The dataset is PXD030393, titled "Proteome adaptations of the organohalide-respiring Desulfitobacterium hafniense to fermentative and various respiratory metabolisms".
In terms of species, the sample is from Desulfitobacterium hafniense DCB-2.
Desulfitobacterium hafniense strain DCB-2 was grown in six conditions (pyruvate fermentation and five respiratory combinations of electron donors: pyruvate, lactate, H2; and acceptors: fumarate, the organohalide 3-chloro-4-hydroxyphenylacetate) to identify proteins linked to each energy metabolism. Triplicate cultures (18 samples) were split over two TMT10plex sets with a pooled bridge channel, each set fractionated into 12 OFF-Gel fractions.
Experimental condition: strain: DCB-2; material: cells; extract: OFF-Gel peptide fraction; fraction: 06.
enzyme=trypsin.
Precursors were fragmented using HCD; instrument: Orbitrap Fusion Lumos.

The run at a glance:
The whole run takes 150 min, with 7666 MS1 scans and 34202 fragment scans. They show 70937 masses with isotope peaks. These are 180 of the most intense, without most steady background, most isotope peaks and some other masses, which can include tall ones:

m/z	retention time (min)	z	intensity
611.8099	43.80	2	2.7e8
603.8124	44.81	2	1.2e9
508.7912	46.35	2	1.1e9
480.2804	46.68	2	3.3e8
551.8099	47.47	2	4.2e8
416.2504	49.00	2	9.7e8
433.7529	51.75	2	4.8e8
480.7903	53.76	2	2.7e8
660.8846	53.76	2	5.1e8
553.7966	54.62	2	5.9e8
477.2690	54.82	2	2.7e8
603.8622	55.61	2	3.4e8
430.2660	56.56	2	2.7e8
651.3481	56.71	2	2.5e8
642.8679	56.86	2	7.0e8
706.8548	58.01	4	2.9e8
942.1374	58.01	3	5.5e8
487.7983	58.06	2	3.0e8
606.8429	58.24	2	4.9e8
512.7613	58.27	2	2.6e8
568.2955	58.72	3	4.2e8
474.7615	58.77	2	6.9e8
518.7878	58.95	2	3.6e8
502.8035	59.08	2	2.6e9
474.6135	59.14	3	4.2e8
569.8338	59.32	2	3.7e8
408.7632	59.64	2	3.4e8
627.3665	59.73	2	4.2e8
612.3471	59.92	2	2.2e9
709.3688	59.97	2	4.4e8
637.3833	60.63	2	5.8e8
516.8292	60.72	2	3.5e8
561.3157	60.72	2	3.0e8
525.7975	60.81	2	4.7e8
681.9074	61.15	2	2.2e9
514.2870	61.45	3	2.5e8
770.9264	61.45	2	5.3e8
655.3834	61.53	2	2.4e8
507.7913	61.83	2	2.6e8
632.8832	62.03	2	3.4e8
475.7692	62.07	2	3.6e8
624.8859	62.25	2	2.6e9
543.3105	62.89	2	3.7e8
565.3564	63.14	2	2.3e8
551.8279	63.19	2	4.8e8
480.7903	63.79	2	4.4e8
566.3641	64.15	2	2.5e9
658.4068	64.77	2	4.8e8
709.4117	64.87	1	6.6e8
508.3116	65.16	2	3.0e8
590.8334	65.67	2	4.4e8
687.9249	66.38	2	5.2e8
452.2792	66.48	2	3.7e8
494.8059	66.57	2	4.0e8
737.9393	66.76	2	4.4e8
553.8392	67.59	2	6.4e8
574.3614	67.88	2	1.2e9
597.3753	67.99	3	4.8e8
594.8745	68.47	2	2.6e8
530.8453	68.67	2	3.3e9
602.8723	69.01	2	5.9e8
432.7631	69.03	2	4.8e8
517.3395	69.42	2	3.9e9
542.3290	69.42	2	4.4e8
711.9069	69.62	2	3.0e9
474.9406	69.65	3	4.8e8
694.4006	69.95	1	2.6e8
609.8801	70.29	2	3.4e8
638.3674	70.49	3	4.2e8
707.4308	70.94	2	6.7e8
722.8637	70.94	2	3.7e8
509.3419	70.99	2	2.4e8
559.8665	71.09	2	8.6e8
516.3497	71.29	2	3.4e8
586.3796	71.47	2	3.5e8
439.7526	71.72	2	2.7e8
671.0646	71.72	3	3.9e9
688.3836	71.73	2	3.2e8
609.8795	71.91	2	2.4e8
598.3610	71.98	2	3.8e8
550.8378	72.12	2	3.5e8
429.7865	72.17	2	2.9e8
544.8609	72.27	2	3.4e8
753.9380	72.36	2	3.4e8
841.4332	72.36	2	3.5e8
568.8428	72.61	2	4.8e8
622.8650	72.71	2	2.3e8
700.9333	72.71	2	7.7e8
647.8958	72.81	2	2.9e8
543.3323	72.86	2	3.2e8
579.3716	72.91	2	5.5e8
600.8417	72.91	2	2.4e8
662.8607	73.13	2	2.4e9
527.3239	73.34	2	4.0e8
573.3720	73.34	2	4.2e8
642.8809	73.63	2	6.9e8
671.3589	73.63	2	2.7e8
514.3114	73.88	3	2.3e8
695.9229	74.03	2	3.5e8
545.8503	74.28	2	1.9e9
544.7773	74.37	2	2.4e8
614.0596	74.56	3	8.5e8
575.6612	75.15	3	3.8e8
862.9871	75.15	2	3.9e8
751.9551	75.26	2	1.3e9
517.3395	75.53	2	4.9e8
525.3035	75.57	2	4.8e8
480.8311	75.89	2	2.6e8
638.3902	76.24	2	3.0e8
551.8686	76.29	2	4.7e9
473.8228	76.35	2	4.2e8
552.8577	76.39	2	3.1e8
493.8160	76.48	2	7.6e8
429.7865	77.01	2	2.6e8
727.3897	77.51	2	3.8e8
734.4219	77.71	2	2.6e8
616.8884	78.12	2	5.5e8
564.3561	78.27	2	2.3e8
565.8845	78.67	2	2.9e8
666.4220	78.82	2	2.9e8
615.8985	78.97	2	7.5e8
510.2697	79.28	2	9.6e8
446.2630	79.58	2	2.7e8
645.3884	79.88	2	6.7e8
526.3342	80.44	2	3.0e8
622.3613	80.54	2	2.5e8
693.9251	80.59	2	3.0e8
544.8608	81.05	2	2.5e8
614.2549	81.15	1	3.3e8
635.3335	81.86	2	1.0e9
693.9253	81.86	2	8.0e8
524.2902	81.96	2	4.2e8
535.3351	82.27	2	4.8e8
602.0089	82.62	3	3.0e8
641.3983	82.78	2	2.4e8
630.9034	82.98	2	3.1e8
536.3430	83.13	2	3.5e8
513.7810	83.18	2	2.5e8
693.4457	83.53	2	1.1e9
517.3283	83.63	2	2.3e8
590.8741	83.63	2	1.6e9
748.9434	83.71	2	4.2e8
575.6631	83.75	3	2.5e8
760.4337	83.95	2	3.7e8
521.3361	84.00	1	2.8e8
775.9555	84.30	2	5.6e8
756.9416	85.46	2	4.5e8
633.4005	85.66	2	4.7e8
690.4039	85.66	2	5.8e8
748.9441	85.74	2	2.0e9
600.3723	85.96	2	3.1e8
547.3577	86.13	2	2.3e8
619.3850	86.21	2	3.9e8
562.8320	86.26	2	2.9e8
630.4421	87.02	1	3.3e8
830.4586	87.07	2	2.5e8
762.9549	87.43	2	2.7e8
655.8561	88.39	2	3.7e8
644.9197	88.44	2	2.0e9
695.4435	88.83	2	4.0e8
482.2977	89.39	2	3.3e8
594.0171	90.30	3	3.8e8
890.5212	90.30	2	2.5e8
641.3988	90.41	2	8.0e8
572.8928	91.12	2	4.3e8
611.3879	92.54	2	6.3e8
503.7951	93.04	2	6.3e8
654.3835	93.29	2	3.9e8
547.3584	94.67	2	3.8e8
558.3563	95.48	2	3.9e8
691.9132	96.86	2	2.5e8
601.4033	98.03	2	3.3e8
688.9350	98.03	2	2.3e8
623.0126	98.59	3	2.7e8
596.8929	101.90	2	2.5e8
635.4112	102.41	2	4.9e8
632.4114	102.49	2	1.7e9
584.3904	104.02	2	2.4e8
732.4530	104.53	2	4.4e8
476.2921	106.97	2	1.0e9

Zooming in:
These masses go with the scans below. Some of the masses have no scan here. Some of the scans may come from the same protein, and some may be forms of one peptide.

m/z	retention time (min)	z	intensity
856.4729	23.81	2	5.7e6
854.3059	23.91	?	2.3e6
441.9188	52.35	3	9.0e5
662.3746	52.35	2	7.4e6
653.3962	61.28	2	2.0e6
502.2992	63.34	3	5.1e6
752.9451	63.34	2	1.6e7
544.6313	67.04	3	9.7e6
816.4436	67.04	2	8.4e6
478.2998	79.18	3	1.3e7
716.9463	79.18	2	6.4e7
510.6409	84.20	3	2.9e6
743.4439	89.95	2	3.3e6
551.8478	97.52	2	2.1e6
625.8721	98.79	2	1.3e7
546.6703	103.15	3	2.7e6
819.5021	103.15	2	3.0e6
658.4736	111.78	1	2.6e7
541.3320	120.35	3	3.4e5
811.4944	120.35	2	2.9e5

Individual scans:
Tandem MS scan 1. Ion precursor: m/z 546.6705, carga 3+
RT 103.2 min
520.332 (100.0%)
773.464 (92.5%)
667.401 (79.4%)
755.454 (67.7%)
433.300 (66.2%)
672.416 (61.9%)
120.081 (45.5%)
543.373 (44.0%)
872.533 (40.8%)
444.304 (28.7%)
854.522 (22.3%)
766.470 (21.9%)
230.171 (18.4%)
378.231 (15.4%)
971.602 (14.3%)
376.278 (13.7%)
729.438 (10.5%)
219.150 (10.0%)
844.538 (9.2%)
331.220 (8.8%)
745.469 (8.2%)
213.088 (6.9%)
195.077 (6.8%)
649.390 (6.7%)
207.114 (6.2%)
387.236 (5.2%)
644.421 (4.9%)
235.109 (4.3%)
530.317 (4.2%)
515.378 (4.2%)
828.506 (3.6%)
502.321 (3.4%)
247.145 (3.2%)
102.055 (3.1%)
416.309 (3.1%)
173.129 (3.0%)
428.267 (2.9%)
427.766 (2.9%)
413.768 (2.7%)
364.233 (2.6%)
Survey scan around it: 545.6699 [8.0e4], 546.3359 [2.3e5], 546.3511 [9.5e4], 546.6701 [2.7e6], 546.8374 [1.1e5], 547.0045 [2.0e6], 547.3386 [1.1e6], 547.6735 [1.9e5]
Fragment assignments:
102.055  immonium E
120.081  immonium F
207.114  internal-FS-CO
219.150  internal-VF-CO
230.171  cleaved tag
235.109  internal-FS
247.145  internal-VF
331.220  b1
376.278  y1
416.309  a2
433.300  y2
444.304  b2
502.321  y3-H2O
515.378  a3
520.332  y3
543.373  b3
644.421  a4
649.390  y4-H2O
667.401  y4
672.416  b4
745.469  a5
755.454  b5-H2O
766.470  y5
773.464  b5
844.538  a6
854.522  b6-H2O
872.533  b6
971.602  b7
Top candidate: [TMT6plex]-TLVETVVFSGK[TMT6plex] - near certain, 99%
Protein: Efflux transporter, RND family, MFP subunit (Dhaf_4521, B8FWM4)

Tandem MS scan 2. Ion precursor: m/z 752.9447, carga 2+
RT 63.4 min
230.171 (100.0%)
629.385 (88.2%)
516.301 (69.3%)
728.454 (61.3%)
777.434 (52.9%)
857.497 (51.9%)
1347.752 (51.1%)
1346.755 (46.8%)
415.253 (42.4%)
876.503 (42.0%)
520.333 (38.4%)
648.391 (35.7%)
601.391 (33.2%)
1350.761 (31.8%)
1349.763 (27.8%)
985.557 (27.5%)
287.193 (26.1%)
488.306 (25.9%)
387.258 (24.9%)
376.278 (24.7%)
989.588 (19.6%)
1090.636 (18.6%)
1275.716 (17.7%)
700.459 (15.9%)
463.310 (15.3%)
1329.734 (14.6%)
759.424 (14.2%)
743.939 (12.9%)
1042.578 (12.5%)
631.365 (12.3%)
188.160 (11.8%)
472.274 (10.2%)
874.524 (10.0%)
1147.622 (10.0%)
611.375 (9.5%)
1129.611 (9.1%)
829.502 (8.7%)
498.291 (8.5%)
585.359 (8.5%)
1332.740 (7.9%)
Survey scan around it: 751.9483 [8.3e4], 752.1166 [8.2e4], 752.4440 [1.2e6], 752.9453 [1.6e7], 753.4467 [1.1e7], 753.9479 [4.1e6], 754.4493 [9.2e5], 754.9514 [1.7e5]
Fragment assignments:
230.171  cleaved tag
287.193  b1
376.278  y1
387.258  a2
415.253  b2
463.310  y2
488.306  a3
498.291  b3-H2O
516.301  b3
520.333  y3
601.391  a4
611.375  b4-H2O
629.385  b4
631.365  y4-NH3
648.391  y4
700.459  a5
728.454  b5
743.939  precursor-H2O^2
759.424  y5-H2O
777.434  y5
829.502  a6
857.497  b6
876.503  y6
985.557  b7
989.588  y7
1042.578  b8
1090.636  y8
1129.611  b9
Top candidate: [TMT6plex]-GQTLVEQGSK[TMT6plex] - near certain, 99%
Protein: Efflux transporter, RND family, MFP subunit (Dhaf_4521, B8FWM4)

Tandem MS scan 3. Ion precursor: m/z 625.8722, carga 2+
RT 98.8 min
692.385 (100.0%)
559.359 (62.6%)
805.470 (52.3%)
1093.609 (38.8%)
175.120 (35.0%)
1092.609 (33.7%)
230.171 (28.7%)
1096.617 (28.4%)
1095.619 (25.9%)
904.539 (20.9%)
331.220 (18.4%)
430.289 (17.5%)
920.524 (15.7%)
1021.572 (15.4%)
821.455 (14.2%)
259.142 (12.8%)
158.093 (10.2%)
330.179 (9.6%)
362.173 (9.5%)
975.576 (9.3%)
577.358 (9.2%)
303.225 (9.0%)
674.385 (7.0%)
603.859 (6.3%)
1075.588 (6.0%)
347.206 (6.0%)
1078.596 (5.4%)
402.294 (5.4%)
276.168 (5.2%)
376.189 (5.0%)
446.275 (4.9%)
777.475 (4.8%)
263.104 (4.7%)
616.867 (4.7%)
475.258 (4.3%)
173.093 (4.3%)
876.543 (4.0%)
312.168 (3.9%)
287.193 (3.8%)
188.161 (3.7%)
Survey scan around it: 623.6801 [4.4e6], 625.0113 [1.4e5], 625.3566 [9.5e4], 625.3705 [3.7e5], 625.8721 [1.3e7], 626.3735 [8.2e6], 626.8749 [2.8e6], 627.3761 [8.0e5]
Fragment assignments:
158.093  y1-NH3
173.093  internal-AT
175.120  y1
230.171  cleaved tag
259.142  y2-NH3
263.104  internal-FD
276.168  y2
303.225  a1
330.179  y3-NH3
331.220  b1
347.206  y3
362.173  internal-VFD
376.189  internal-FDL
402.294  a2
430.289  b2
446.275  y4
475.258  internal-VFDL
559.359  y5
577.358  b3
616.867  precursor-H2O^2
674.385  y6
692.385  b4
777.475  a5
805.470  b5
821.455  y7
876.543  a6
904.539  b6
920.524  y8
975.576  b7
Top candidate: [TMT6plex]-TVFDLVATR - near certain, 99%
Protein: Molybdopterin molybdenumtransferase (Dhaf_2761, B8FWH4)

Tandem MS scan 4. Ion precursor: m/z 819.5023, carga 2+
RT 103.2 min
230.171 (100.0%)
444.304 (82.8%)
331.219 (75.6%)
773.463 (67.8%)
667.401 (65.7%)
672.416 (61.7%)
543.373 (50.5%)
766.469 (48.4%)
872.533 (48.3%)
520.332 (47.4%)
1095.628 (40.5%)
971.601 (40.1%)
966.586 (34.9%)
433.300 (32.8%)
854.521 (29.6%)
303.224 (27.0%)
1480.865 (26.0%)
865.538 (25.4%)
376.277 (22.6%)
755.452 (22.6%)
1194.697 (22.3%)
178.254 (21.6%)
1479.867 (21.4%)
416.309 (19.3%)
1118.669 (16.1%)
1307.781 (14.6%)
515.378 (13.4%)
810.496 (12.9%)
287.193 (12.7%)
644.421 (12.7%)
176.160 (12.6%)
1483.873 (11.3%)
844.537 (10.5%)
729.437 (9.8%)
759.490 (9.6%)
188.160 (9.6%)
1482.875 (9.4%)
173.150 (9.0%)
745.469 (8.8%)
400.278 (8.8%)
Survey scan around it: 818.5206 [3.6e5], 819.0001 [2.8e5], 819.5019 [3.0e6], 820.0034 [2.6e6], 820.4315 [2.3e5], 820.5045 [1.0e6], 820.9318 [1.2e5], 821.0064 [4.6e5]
Same neutral mass as scan 1, at another charge and at about the same time. Shared peaks include scan 1's b5, b6, b7, y1, y2, y3, y4 and y5.
Fragment assignments:
230.171  cleaved tag
303.224  a1
331.219  b1
376.277  y1
416.309  a2
433.300  y2
444.304  b2
515.378  a3
520.332  y3
543.373  b3
644.421  a4
667.401  y4
672.416  b4
745.469  a5
755.452  b5-H2O
766.469  y5
773.463  b5
810.496  precursor-H2O^2
844.537  a6
854.521  b6-H2O
865.538  y6
872.533  b6
966.586  y7
971.601  b7
1095.628  y8
1118.669  b8
1194.697  y9
1307.781  y10
Top candidate: [TMT6plex]-TLVETVVFSGK[TMT6plex] - near certain, 99%
Protein: Efflux transporter, RND family, MFP subunit (Dhaf_4521, B8FWM4)

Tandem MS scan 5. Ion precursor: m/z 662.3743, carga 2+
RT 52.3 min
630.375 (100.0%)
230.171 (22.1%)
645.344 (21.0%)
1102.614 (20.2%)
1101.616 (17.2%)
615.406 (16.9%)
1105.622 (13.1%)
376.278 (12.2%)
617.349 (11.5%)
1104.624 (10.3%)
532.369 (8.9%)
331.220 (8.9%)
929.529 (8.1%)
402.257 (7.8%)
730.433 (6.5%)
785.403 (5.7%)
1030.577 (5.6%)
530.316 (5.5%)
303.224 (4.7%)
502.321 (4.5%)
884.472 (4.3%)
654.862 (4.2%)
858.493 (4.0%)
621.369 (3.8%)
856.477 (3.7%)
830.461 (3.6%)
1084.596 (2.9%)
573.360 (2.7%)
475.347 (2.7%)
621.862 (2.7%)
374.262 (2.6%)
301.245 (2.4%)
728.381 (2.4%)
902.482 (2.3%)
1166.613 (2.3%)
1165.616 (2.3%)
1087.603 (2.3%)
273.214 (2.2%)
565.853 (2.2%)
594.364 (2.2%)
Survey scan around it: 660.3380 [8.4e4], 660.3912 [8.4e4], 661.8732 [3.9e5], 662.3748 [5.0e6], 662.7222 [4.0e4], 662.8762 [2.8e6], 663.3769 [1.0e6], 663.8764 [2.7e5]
Fragment assignments:
230.171  cleaved tag
303.224  a1
331.220  b1
374.262  a2
376.278  y1
402.257  b2
475.347  y2
502.321  a3
530.316  b3
532.369  y3
615.406  y4-CH4SO
617.349  a4
630.375  precursor-CH4SO^2
645.344  b4
728.381  b5-CH4SO
730.433  y5-CH4SO
785.403  b6-CH4SO
858.493  y6-CH4SO
884.472  b7-CH4SO
929.529  y7-CH4SO
Top candidate: [TMT6plex]-TAQDM[Oxidation]GVK[TMT6plex] - near certain, 99%
Protein: ABC transporter related (Dhaf_4465, B8FVR6)

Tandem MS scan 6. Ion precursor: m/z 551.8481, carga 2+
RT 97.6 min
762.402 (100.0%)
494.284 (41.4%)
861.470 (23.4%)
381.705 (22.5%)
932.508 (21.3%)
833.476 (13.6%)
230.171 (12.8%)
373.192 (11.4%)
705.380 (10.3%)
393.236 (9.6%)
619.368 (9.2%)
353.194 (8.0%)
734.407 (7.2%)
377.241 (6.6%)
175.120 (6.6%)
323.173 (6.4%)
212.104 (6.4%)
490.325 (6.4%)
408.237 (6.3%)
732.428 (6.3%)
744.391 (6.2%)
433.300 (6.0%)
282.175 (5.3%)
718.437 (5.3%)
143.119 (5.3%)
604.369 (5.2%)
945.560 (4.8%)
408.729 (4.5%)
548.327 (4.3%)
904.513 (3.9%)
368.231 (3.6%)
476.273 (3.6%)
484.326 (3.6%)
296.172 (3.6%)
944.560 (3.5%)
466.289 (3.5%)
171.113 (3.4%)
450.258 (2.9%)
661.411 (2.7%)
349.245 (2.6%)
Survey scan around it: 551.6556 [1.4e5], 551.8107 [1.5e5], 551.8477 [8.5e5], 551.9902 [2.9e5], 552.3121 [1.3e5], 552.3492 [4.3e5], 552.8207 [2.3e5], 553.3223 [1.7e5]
Fragment assignments:
175.120  y1
230.171  cleaved tag
349.245  a1
368.231  y3-NH3
377.241  b1
484.326  y4
490.325  b2
619.368  b3
718.437  b4
Top candidate: [TMT6plex]-FIEVPLR - very likely, 90%
Protein: ABC transporter related (Dhaf_4465, B8FVR6)
Looks chimeric with: [TMT6plex]-FINQIM[Oxidation]LDGK[TMT6plex], 3+, precursor 551.66. Ions: y2 433.300, y3 548.327, b3 604.369, y4 661.411, b4 732.428

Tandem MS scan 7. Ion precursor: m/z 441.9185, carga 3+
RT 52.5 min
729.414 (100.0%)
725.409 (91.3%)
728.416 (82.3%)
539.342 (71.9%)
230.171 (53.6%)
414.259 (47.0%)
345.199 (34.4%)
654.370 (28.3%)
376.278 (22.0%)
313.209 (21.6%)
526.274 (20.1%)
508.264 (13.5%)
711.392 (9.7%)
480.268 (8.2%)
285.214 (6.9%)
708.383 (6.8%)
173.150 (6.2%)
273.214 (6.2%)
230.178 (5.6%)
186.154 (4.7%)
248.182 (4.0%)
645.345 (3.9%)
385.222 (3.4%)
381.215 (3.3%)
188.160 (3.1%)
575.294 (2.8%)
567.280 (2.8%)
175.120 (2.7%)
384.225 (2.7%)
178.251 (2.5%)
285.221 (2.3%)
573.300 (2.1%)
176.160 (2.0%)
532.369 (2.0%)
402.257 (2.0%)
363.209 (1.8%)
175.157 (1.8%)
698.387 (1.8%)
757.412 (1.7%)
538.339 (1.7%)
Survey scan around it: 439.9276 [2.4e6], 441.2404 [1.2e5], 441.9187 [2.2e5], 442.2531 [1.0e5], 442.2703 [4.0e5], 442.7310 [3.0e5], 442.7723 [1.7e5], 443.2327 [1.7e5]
Same neutral mass as scan 5, at another charge and at about the same time. The peaks in common include that scan's b2, b4, y1 and y3.
Fragment assignments:
230.171  cleaved tag
376.278  y1
402.257  b2
532.369  y3
645.345  b4
Top candidate: [TMT6plex]-TAQDM[Oxidation]GVK[TMT6plex] - very likely, 90%
Protein: ABC transporter related (Dhaf_4465, B8FVR6)

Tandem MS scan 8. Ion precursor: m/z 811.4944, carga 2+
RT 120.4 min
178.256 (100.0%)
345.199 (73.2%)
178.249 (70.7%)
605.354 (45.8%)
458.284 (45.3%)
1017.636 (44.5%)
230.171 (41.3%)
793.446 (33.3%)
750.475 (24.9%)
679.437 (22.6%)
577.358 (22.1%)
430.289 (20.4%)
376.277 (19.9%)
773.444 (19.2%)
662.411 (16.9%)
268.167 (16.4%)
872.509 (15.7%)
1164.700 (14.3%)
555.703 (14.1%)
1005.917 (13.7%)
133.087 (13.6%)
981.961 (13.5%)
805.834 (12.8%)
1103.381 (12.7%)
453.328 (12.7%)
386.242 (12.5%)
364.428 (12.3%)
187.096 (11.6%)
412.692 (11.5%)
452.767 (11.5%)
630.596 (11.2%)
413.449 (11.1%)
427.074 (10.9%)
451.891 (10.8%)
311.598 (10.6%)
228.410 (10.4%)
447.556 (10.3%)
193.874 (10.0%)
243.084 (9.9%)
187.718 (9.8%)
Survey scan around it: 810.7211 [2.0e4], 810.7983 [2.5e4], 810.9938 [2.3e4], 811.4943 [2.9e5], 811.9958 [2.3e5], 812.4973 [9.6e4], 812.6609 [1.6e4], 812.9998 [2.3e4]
Fragment assignments:
230.171  cleaved tag
268.167  internal-PAV
345.199  b1
376.277  y1
430.289  a2
458.284  b2
577.358  a3
605.354  b3
662.411  y3-NH3
679.437  y3
750.475  y4
773.444  b5
872.509  b6
1017.636  y7
1164.700  y8
Top candidate: [TMT6plex]-DIFPAVAW[Trp->Kynurenin]LK[TMT6plex] - very likely, 90%
Protein: Glyoxalase/bleomycin resistance protein/dioxygenase (Dhaf_1334, B8G272)

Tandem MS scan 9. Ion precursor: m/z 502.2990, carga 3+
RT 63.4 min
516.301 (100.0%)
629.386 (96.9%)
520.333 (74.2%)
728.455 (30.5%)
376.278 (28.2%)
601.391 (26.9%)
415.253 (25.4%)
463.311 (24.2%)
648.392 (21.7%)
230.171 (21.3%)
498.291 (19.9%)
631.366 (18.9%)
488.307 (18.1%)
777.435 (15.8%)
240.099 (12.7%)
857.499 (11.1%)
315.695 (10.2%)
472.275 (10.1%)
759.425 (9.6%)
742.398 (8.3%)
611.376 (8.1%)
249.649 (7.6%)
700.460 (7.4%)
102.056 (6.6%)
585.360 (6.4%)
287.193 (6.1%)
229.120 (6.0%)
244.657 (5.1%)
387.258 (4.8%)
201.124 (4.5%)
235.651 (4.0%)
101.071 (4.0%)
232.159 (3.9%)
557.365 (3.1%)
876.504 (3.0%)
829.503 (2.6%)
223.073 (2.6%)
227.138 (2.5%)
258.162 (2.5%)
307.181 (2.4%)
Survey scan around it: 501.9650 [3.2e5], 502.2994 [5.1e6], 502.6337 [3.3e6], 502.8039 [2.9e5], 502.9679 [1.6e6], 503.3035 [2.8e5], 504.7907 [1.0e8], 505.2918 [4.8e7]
The same neutral mass as scan 2, at another charge and at about the same time. Shared peaks include scan 2's b5, b6, y1, y2, y3, y4, y5 and y6.
Fragment assignments:
101.071  immonium Q
102.056  immonium E
201.124  internal-VE-CO
229.120  internal-VE
230.171  cleaved tag
232.159  y2^2
287.193  b1
315.695  y4-H2O^2
376.278  y1
387.258  a2
415.253  b2
463.311  y2
488.307  a3
498.291  b3-H2O
516.301  b3
520.333  y3
601.391  a4
611.376  b4-H2O
629.386  b4
631.366  y4-NH3
648.392  y4
700.460  a5
728.455  b5
759.425  y5-H2O
777.435  y5
829.503  a6
857.499  b6
876.504  y6
Top candidate: [TMT6plex]-GQTLVEQGSK[TMT6plex] - near certain, 99%
Protein: Efflux transporter, RND family, MFP subunit (Dhaf_4521, B8FWM4)

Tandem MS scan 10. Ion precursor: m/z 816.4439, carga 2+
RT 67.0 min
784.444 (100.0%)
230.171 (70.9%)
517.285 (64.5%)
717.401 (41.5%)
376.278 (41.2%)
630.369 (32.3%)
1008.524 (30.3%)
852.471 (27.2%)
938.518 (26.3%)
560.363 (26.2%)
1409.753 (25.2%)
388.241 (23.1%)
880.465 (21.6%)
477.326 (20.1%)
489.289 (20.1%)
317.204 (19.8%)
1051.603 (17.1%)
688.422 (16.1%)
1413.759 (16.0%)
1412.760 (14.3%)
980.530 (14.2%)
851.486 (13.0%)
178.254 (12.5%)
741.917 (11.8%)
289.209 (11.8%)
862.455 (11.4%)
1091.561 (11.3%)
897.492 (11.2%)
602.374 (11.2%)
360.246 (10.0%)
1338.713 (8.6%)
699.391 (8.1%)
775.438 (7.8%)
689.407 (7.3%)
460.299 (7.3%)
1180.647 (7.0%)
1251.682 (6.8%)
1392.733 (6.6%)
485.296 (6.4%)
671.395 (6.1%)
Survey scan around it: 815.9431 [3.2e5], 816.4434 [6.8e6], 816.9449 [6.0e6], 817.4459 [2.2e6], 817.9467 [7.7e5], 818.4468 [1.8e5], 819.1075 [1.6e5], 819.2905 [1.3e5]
Fragment assignments:
230.171  cleaved tag
289.209  a1
317.204  b1
360.246  a2
376.278  y1
388.241  b2
460.299  y2-NH3
477.326  y2
489.289  a3
517.285  b3
560.363  y3-CH4SO
602.374  a4
630.369  b4
688.422  y4-CH4SO
689.407  a5
699.391  b5-H2O
717.401  b5
784.444  precursor-CH4SO^2
851.486  y5-CH4SO
852.471  a6
862.455  b6-H2O
880.465  b6
938.518  y6-CH4SO
980.530  a7
1008.524  b7
1051.603  y7-CH4SO
1091.561  b8-CH4SO
1180.647  y8-CH4SO
1251.682  y9-CH4SO
Top candidate: [TMT6plex]-SAELSYQM[Oxidation]TK[TMT6plex] - near certain, 99%
Protein: Efflux transporter, RND family, MFP subunit (Dhaf_4521, B8FWM4)

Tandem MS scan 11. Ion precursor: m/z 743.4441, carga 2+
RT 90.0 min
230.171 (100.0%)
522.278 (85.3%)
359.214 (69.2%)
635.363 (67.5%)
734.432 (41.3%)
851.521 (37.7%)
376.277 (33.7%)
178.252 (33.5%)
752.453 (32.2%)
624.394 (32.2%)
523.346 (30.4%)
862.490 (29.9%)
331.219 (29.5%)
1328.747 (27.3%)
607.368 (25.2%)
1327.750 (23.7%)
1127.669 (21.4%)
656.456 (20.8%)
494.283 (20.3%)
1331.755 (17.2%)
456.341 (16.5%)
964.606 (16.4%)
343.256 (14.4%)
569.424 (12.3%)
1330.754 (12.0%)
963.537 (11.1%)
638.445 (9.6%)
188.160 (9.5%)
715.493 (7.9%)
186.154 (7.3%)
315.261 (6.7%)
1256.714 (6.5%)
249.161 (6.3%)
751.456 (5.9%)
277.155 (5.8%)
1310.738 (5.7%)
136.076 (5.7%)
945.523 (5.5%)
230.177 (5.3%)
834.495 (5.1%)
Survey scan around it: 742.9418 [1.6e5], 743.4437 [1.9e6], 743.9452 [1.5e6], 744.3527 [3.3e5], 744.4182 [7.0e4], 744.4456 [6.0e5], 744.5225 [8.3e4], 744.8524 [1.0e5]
Fragment assignments:
136.076  immonium Y
230.171  cleaved tag
249.161  internal-YI-CO
277.155  internal-YI
331.219  a1
359.214  b1
376.277  y1
494.283  a2
522.278  b2
523.346  y2
607.368  a3
624.394  y3
635.363  b3
734.432  b4
752.453  y4
834.495  y5-NH3
851.521  y5
862.490  b5
945.523  b6-H2O
963.537  b6
964.606  y6
1127.669  y7
Top candidate: [TMT6plex]-EYIVQTFK[TMT6plex] - near certain, 99%
Protein: ABC transporter related (Dhaf_4465, B8FVR6)

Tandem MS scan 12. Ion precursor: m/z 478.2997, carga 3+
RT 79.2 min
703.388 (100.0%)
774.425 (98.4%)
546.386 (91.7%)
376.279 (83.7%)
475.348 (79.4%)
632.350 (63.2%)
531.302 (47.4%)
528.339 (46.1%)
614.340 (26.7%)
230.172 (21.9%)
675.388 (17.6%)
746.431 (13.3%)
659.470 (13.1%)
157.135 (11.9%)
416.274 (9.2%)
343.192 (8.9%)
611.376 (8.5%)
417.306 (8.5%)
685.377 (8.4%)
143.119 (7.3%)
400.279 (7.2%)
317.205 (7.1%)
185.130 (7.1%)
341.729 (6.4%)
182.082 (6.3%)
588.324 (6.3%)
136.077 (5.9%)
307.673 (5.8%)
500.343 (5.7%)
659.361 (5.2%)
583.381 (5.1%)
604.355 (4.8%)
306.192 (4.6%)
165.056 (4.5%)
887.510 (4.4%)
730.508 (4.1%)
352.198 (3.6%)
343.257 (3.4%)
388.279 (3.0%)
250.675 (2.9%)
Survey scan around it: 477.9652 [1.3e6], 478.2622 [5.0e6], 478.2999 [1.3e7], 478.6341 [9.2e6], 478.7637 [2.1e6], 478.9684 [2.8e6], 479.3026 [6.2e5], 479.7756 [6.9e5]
Fragment assignments:
157.135  internal-AI-CO
185.130  internal-AI
230.172  cleaved tag
317.205  b1
376.279  y1
388.279  a2
416.274  b2
475.348  y2
531.302  b3
546.386  y3
604.355  a4
614.340  b4-H2O
632.350  b4
659.470  y4
675.388  a5
685.377  b5-H2O
703.388  b5
730.508  y5
746.431  a6
774.425  b6
887.510  b7
Top candidate: [TMT6plex]-SVDTAAIAVK[TMT6plex] - near certain, 99%
Protein: Efflux transporter, RND family, MFP subunit (Dhaf_4521, B8FWM4)

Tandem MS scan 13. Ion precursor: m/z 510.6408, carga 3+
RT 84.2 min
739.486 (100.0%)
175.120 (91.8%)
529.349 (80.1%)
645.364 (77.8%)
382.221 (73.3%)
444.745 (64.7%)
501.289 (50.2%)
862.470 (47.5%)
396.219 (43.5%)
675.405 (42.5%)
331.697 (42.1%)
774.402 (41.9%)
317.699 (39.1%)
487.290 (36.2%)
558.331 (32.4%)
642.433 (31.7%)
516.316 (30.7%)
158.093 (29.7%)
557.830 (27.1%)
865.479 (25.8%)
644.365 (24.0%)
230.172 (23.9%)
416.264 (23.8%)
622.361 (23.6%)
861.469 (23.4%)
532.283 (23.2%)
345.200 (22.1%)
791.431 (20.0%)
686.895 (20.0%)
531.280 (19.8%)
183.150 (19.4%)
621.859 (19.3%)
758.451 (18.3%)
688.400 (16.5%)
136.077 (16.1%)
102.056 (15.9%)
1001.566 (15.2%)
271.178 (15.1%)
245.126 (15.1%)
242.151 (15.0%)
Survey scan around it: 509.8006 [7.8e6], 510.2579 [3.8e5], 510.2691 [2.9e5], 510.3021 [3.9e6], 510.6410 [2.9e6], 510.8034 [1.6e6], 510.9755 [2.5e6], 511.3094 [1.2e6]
Fragment assignments:
102.056  immonium E
158.093  y1-NH3
175.120  y1
230.172  cleaved tag
242.151  internal-LQ
271.178  y2-NH3
331.697  b3^2
382.221  y9^3
396.219  b4^2
416.264  y3
444.745  b5^2
501.289  b6^2
516.316  b2-NH3
529.349  y4
557.830  b7^2
558.331  b7^2 M+1
621.859  b8^2
622.361  b8^2 M+1
642.433  y5
645.364  b3-NH3
739.486  y6
774.402  b4-NH3
791.431  b4
1001.566  b6
Top candidate: [TMT6plex]-RFEEPILQIR - near certain, 99%
Protein: Molybdopterin molybdenumtransferase (Dhaf_2761, B8FWH4)

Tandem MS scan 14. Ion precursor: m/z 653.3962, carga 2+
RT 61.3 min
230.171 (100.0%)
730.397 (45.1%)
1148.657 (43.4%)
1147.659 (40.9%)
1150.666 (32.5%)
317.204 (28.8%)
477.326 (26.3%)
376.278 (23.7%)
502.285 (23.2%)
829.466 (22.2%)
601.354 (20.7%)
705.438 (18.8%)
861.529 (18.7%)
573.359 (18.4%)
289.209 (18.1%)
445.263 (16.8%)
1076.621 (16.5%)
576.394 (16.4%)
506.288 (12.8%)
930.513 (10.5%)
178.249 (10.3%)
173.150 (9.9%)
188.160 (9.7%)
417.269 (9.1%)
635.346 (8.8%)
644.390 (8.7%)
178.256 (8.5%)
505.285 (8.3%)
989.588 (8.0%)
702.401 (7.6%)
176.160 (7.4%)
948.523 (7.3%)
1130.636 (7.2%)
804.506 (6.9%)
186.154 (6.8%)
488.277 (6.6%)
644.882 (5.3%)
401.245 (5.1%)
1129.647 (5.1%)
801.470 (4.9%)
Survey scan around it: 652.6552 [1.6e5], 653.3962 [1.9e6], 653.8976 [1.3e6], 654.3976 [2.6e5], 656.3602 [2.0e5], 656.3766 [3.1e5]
Fragment assignments:
230.171  cleaved tag
289.209  a1
317.204  b1
376.278  y1
417.269  a2
445.263  b2
477.326  y2
502.285  b3
573.359  a4
576.394  y3
601.354  b4
644.390  precursor-H2O^2
644.882  precursor-NH3^2
702.401  a5
705.438  y4
730.397  b5
801.470  a6
804.506  y5
829.466  b6
861.529  y6
930.513  b7
989.588  y7
Top candidate: [TMT6plex]-SQGVEVTK[TMT6plex] - near certain, 99%
Protein: cysteine desulfurase (Dhaf_1038, B8FZM4)

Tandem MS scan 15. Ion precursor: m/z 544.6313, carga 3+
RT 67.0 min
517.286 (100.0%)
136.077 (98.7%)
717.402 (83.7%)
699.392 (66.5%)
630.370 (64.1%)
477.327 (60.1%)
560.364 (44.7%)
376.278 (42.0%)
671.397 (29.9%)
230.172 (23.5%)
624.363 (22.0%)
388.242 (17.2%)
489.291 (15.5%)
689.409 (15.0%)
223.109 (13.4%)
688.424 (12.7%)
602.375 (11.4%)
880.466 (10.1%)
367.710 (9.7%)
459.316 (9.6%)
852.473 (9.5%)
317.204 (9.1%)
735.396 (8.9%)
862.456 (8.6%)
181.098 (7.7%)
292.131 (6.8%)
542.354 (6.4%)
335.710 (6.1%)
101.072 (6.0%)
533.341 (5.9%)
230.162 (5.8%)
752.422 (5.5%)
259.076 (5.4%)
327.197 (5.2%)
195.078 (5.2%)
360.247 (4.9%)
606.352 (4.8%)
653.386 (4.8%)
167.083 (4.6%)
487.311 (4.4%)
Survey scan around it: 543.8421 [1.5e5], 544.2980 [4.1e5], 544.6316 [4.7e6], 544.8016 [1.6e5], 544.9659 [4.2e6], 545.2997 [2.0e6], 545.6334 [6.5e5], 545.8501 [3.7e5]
Same neutral mass as scan 10, at another charge and at about the same time. Shared peaks include scan 10's b1, b2, b3, b4, b5, b6, y1 and y2.
Fragment assignments:
101.072  immonium Q
136.077  immonium Y
230.162  y2-H2O^2
230.172  cleaved tag
292.131  internal-YQ
317.204  b1
360.247  a2
367.710  y4-H2O^2
376.278  y1
388.242  b2
459.316  y2-H2O
477.327  y2
489.291  a3
517.286  b3
560.364  y3-CH4SO
602.375  a4
606.352  y3-H2O
624.363  y3
630.370  b4
688.424  y4-CH4SO
689.409  a5
699.392  b5-H2O
717.402  b5
735.396  y4-NH3
752.422  y4
852.473  a6
862.456  b6-H2O
880.466  b6
Top candidate: [TMT6plex]-SAELSYQM[Oxidation]TK[TMT6plex] - near certain, 99%
Protein: Efflux transporter, RND family, MFP subunit (Dhaf_4521, B8FWM4)

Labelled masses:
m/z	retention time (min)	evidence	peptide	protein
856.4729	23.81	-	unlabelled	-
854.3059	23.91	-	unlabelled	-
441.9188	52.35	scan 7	[TMT6plex]-TAQDM[Oxidation]GVK[TMT6plex]	ABC transporter related (B8FVR6)
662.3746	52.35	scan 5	[TMT6plex]-TAQDM[Oxidation]GVK[TMT6plex]	ABC transporter related (B8FVR6)
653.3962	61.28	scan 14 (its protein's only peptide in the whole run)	[TMT6plex]-SQGVEVTK[TMT6plex]	cysteine desulfurase (B8FZM4) (rests on one peptide)
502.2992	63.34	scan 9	[TMT6plex]-GQTLVEQGSK[TMT6plex]	Efflux transporter, RND family, MFP subunit (B8FWM4)
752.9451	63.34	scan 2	[TMT6plex]-GQTLVEQGSK[TMT6plex]	Efflux transporter, RND family, MFP subunit (B8FWM4)
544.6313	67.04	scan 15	[TMT6plex]-SAELSYQM[Oxidation]TK[TMT6plex]	Efflux transporter, RND family, MFP subunit (B8FWM4)
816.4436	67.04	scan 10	[TMT6plex]-SAELSYQM[Oxidation]TK[TMT6plex]	Efflux transporter, RND family, MFP subunit (B8FWM4)
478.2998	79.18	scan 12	[TMT6plex]-SVDTAAIAVK[TMT6plex]	Efflux transporter, RND family, MFP subunit (B8FWM4)
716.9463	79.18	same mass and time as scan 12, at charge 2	[TMT6plex]-SVDTAAIAVK[TMT6plex]	Efflux transporter, RND family, MFP subunit (B8FWM4)
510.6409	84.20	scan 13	[TMT6plex]-RFEEPILQIR	Molybdopterin molybdenumtransferase (B8FWH4)
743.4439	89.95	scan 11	[TMT6plex]-EYIVQTFK[TMT6plex]	ABC transporter related (B8FVR6)
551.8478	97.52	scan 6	[TMT6plex]-FIEVPLR	ABC transporter related (B8FVR6)
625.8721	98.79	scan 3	[TMT6plex]-TVFDLVATR	Molybdopterin molybdenumtransferase (B8FWH4)
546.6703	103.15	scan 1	[TMT6plex]-TLVETVVFSGK[TMT6plex]	Efflux transporter, RND family, MFP subunit (B8FWM4)
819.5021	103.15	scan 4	[TMT6plex]-TLVETVVFSGK[TMT6plex]	Efflux transporter, RND family, MFP subunit (B8FWM4)
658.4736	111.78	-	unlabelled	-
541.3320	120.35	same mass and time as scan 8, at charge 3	[TMT6plex]-DIFPAVAW[Trp->Kynurenin]LK[TMT6plex]	Glyoxalase/bleomycin resistance protein/dioxygenase (B8G272)
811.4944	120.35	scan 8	[TMT6plex]-DIFPAVAW[Trp->Kynurenin]LK[TMT6plex]	Glyoxalase/bleomycin resistance protein/dioxygenase (B8G272)

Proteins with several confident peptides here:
- Scans 1, 2, 4, 9, 10, 12 and 15: 4 peptides of Efflux transporter, RND family, MFP subunit (Dhaf_4521, B8FWM4). These scans cover residues 49-59, 104-123 and 361-370 of its 379 residues.
- Scans 3 and 13: 2 peptides of Molybdopterin molybdenumtransferase (Dhaf_2761, B8FWH4). These scans cover residues 158-167 and 296-304 of its 340 residues.
- Scans 5, 6, 7 and 11: 3 peptides of ABC transporter related (Dhaf_4465, B8FVR6). These scans cover residues 29-36, 144-150 and 508-515 of its 649 residues.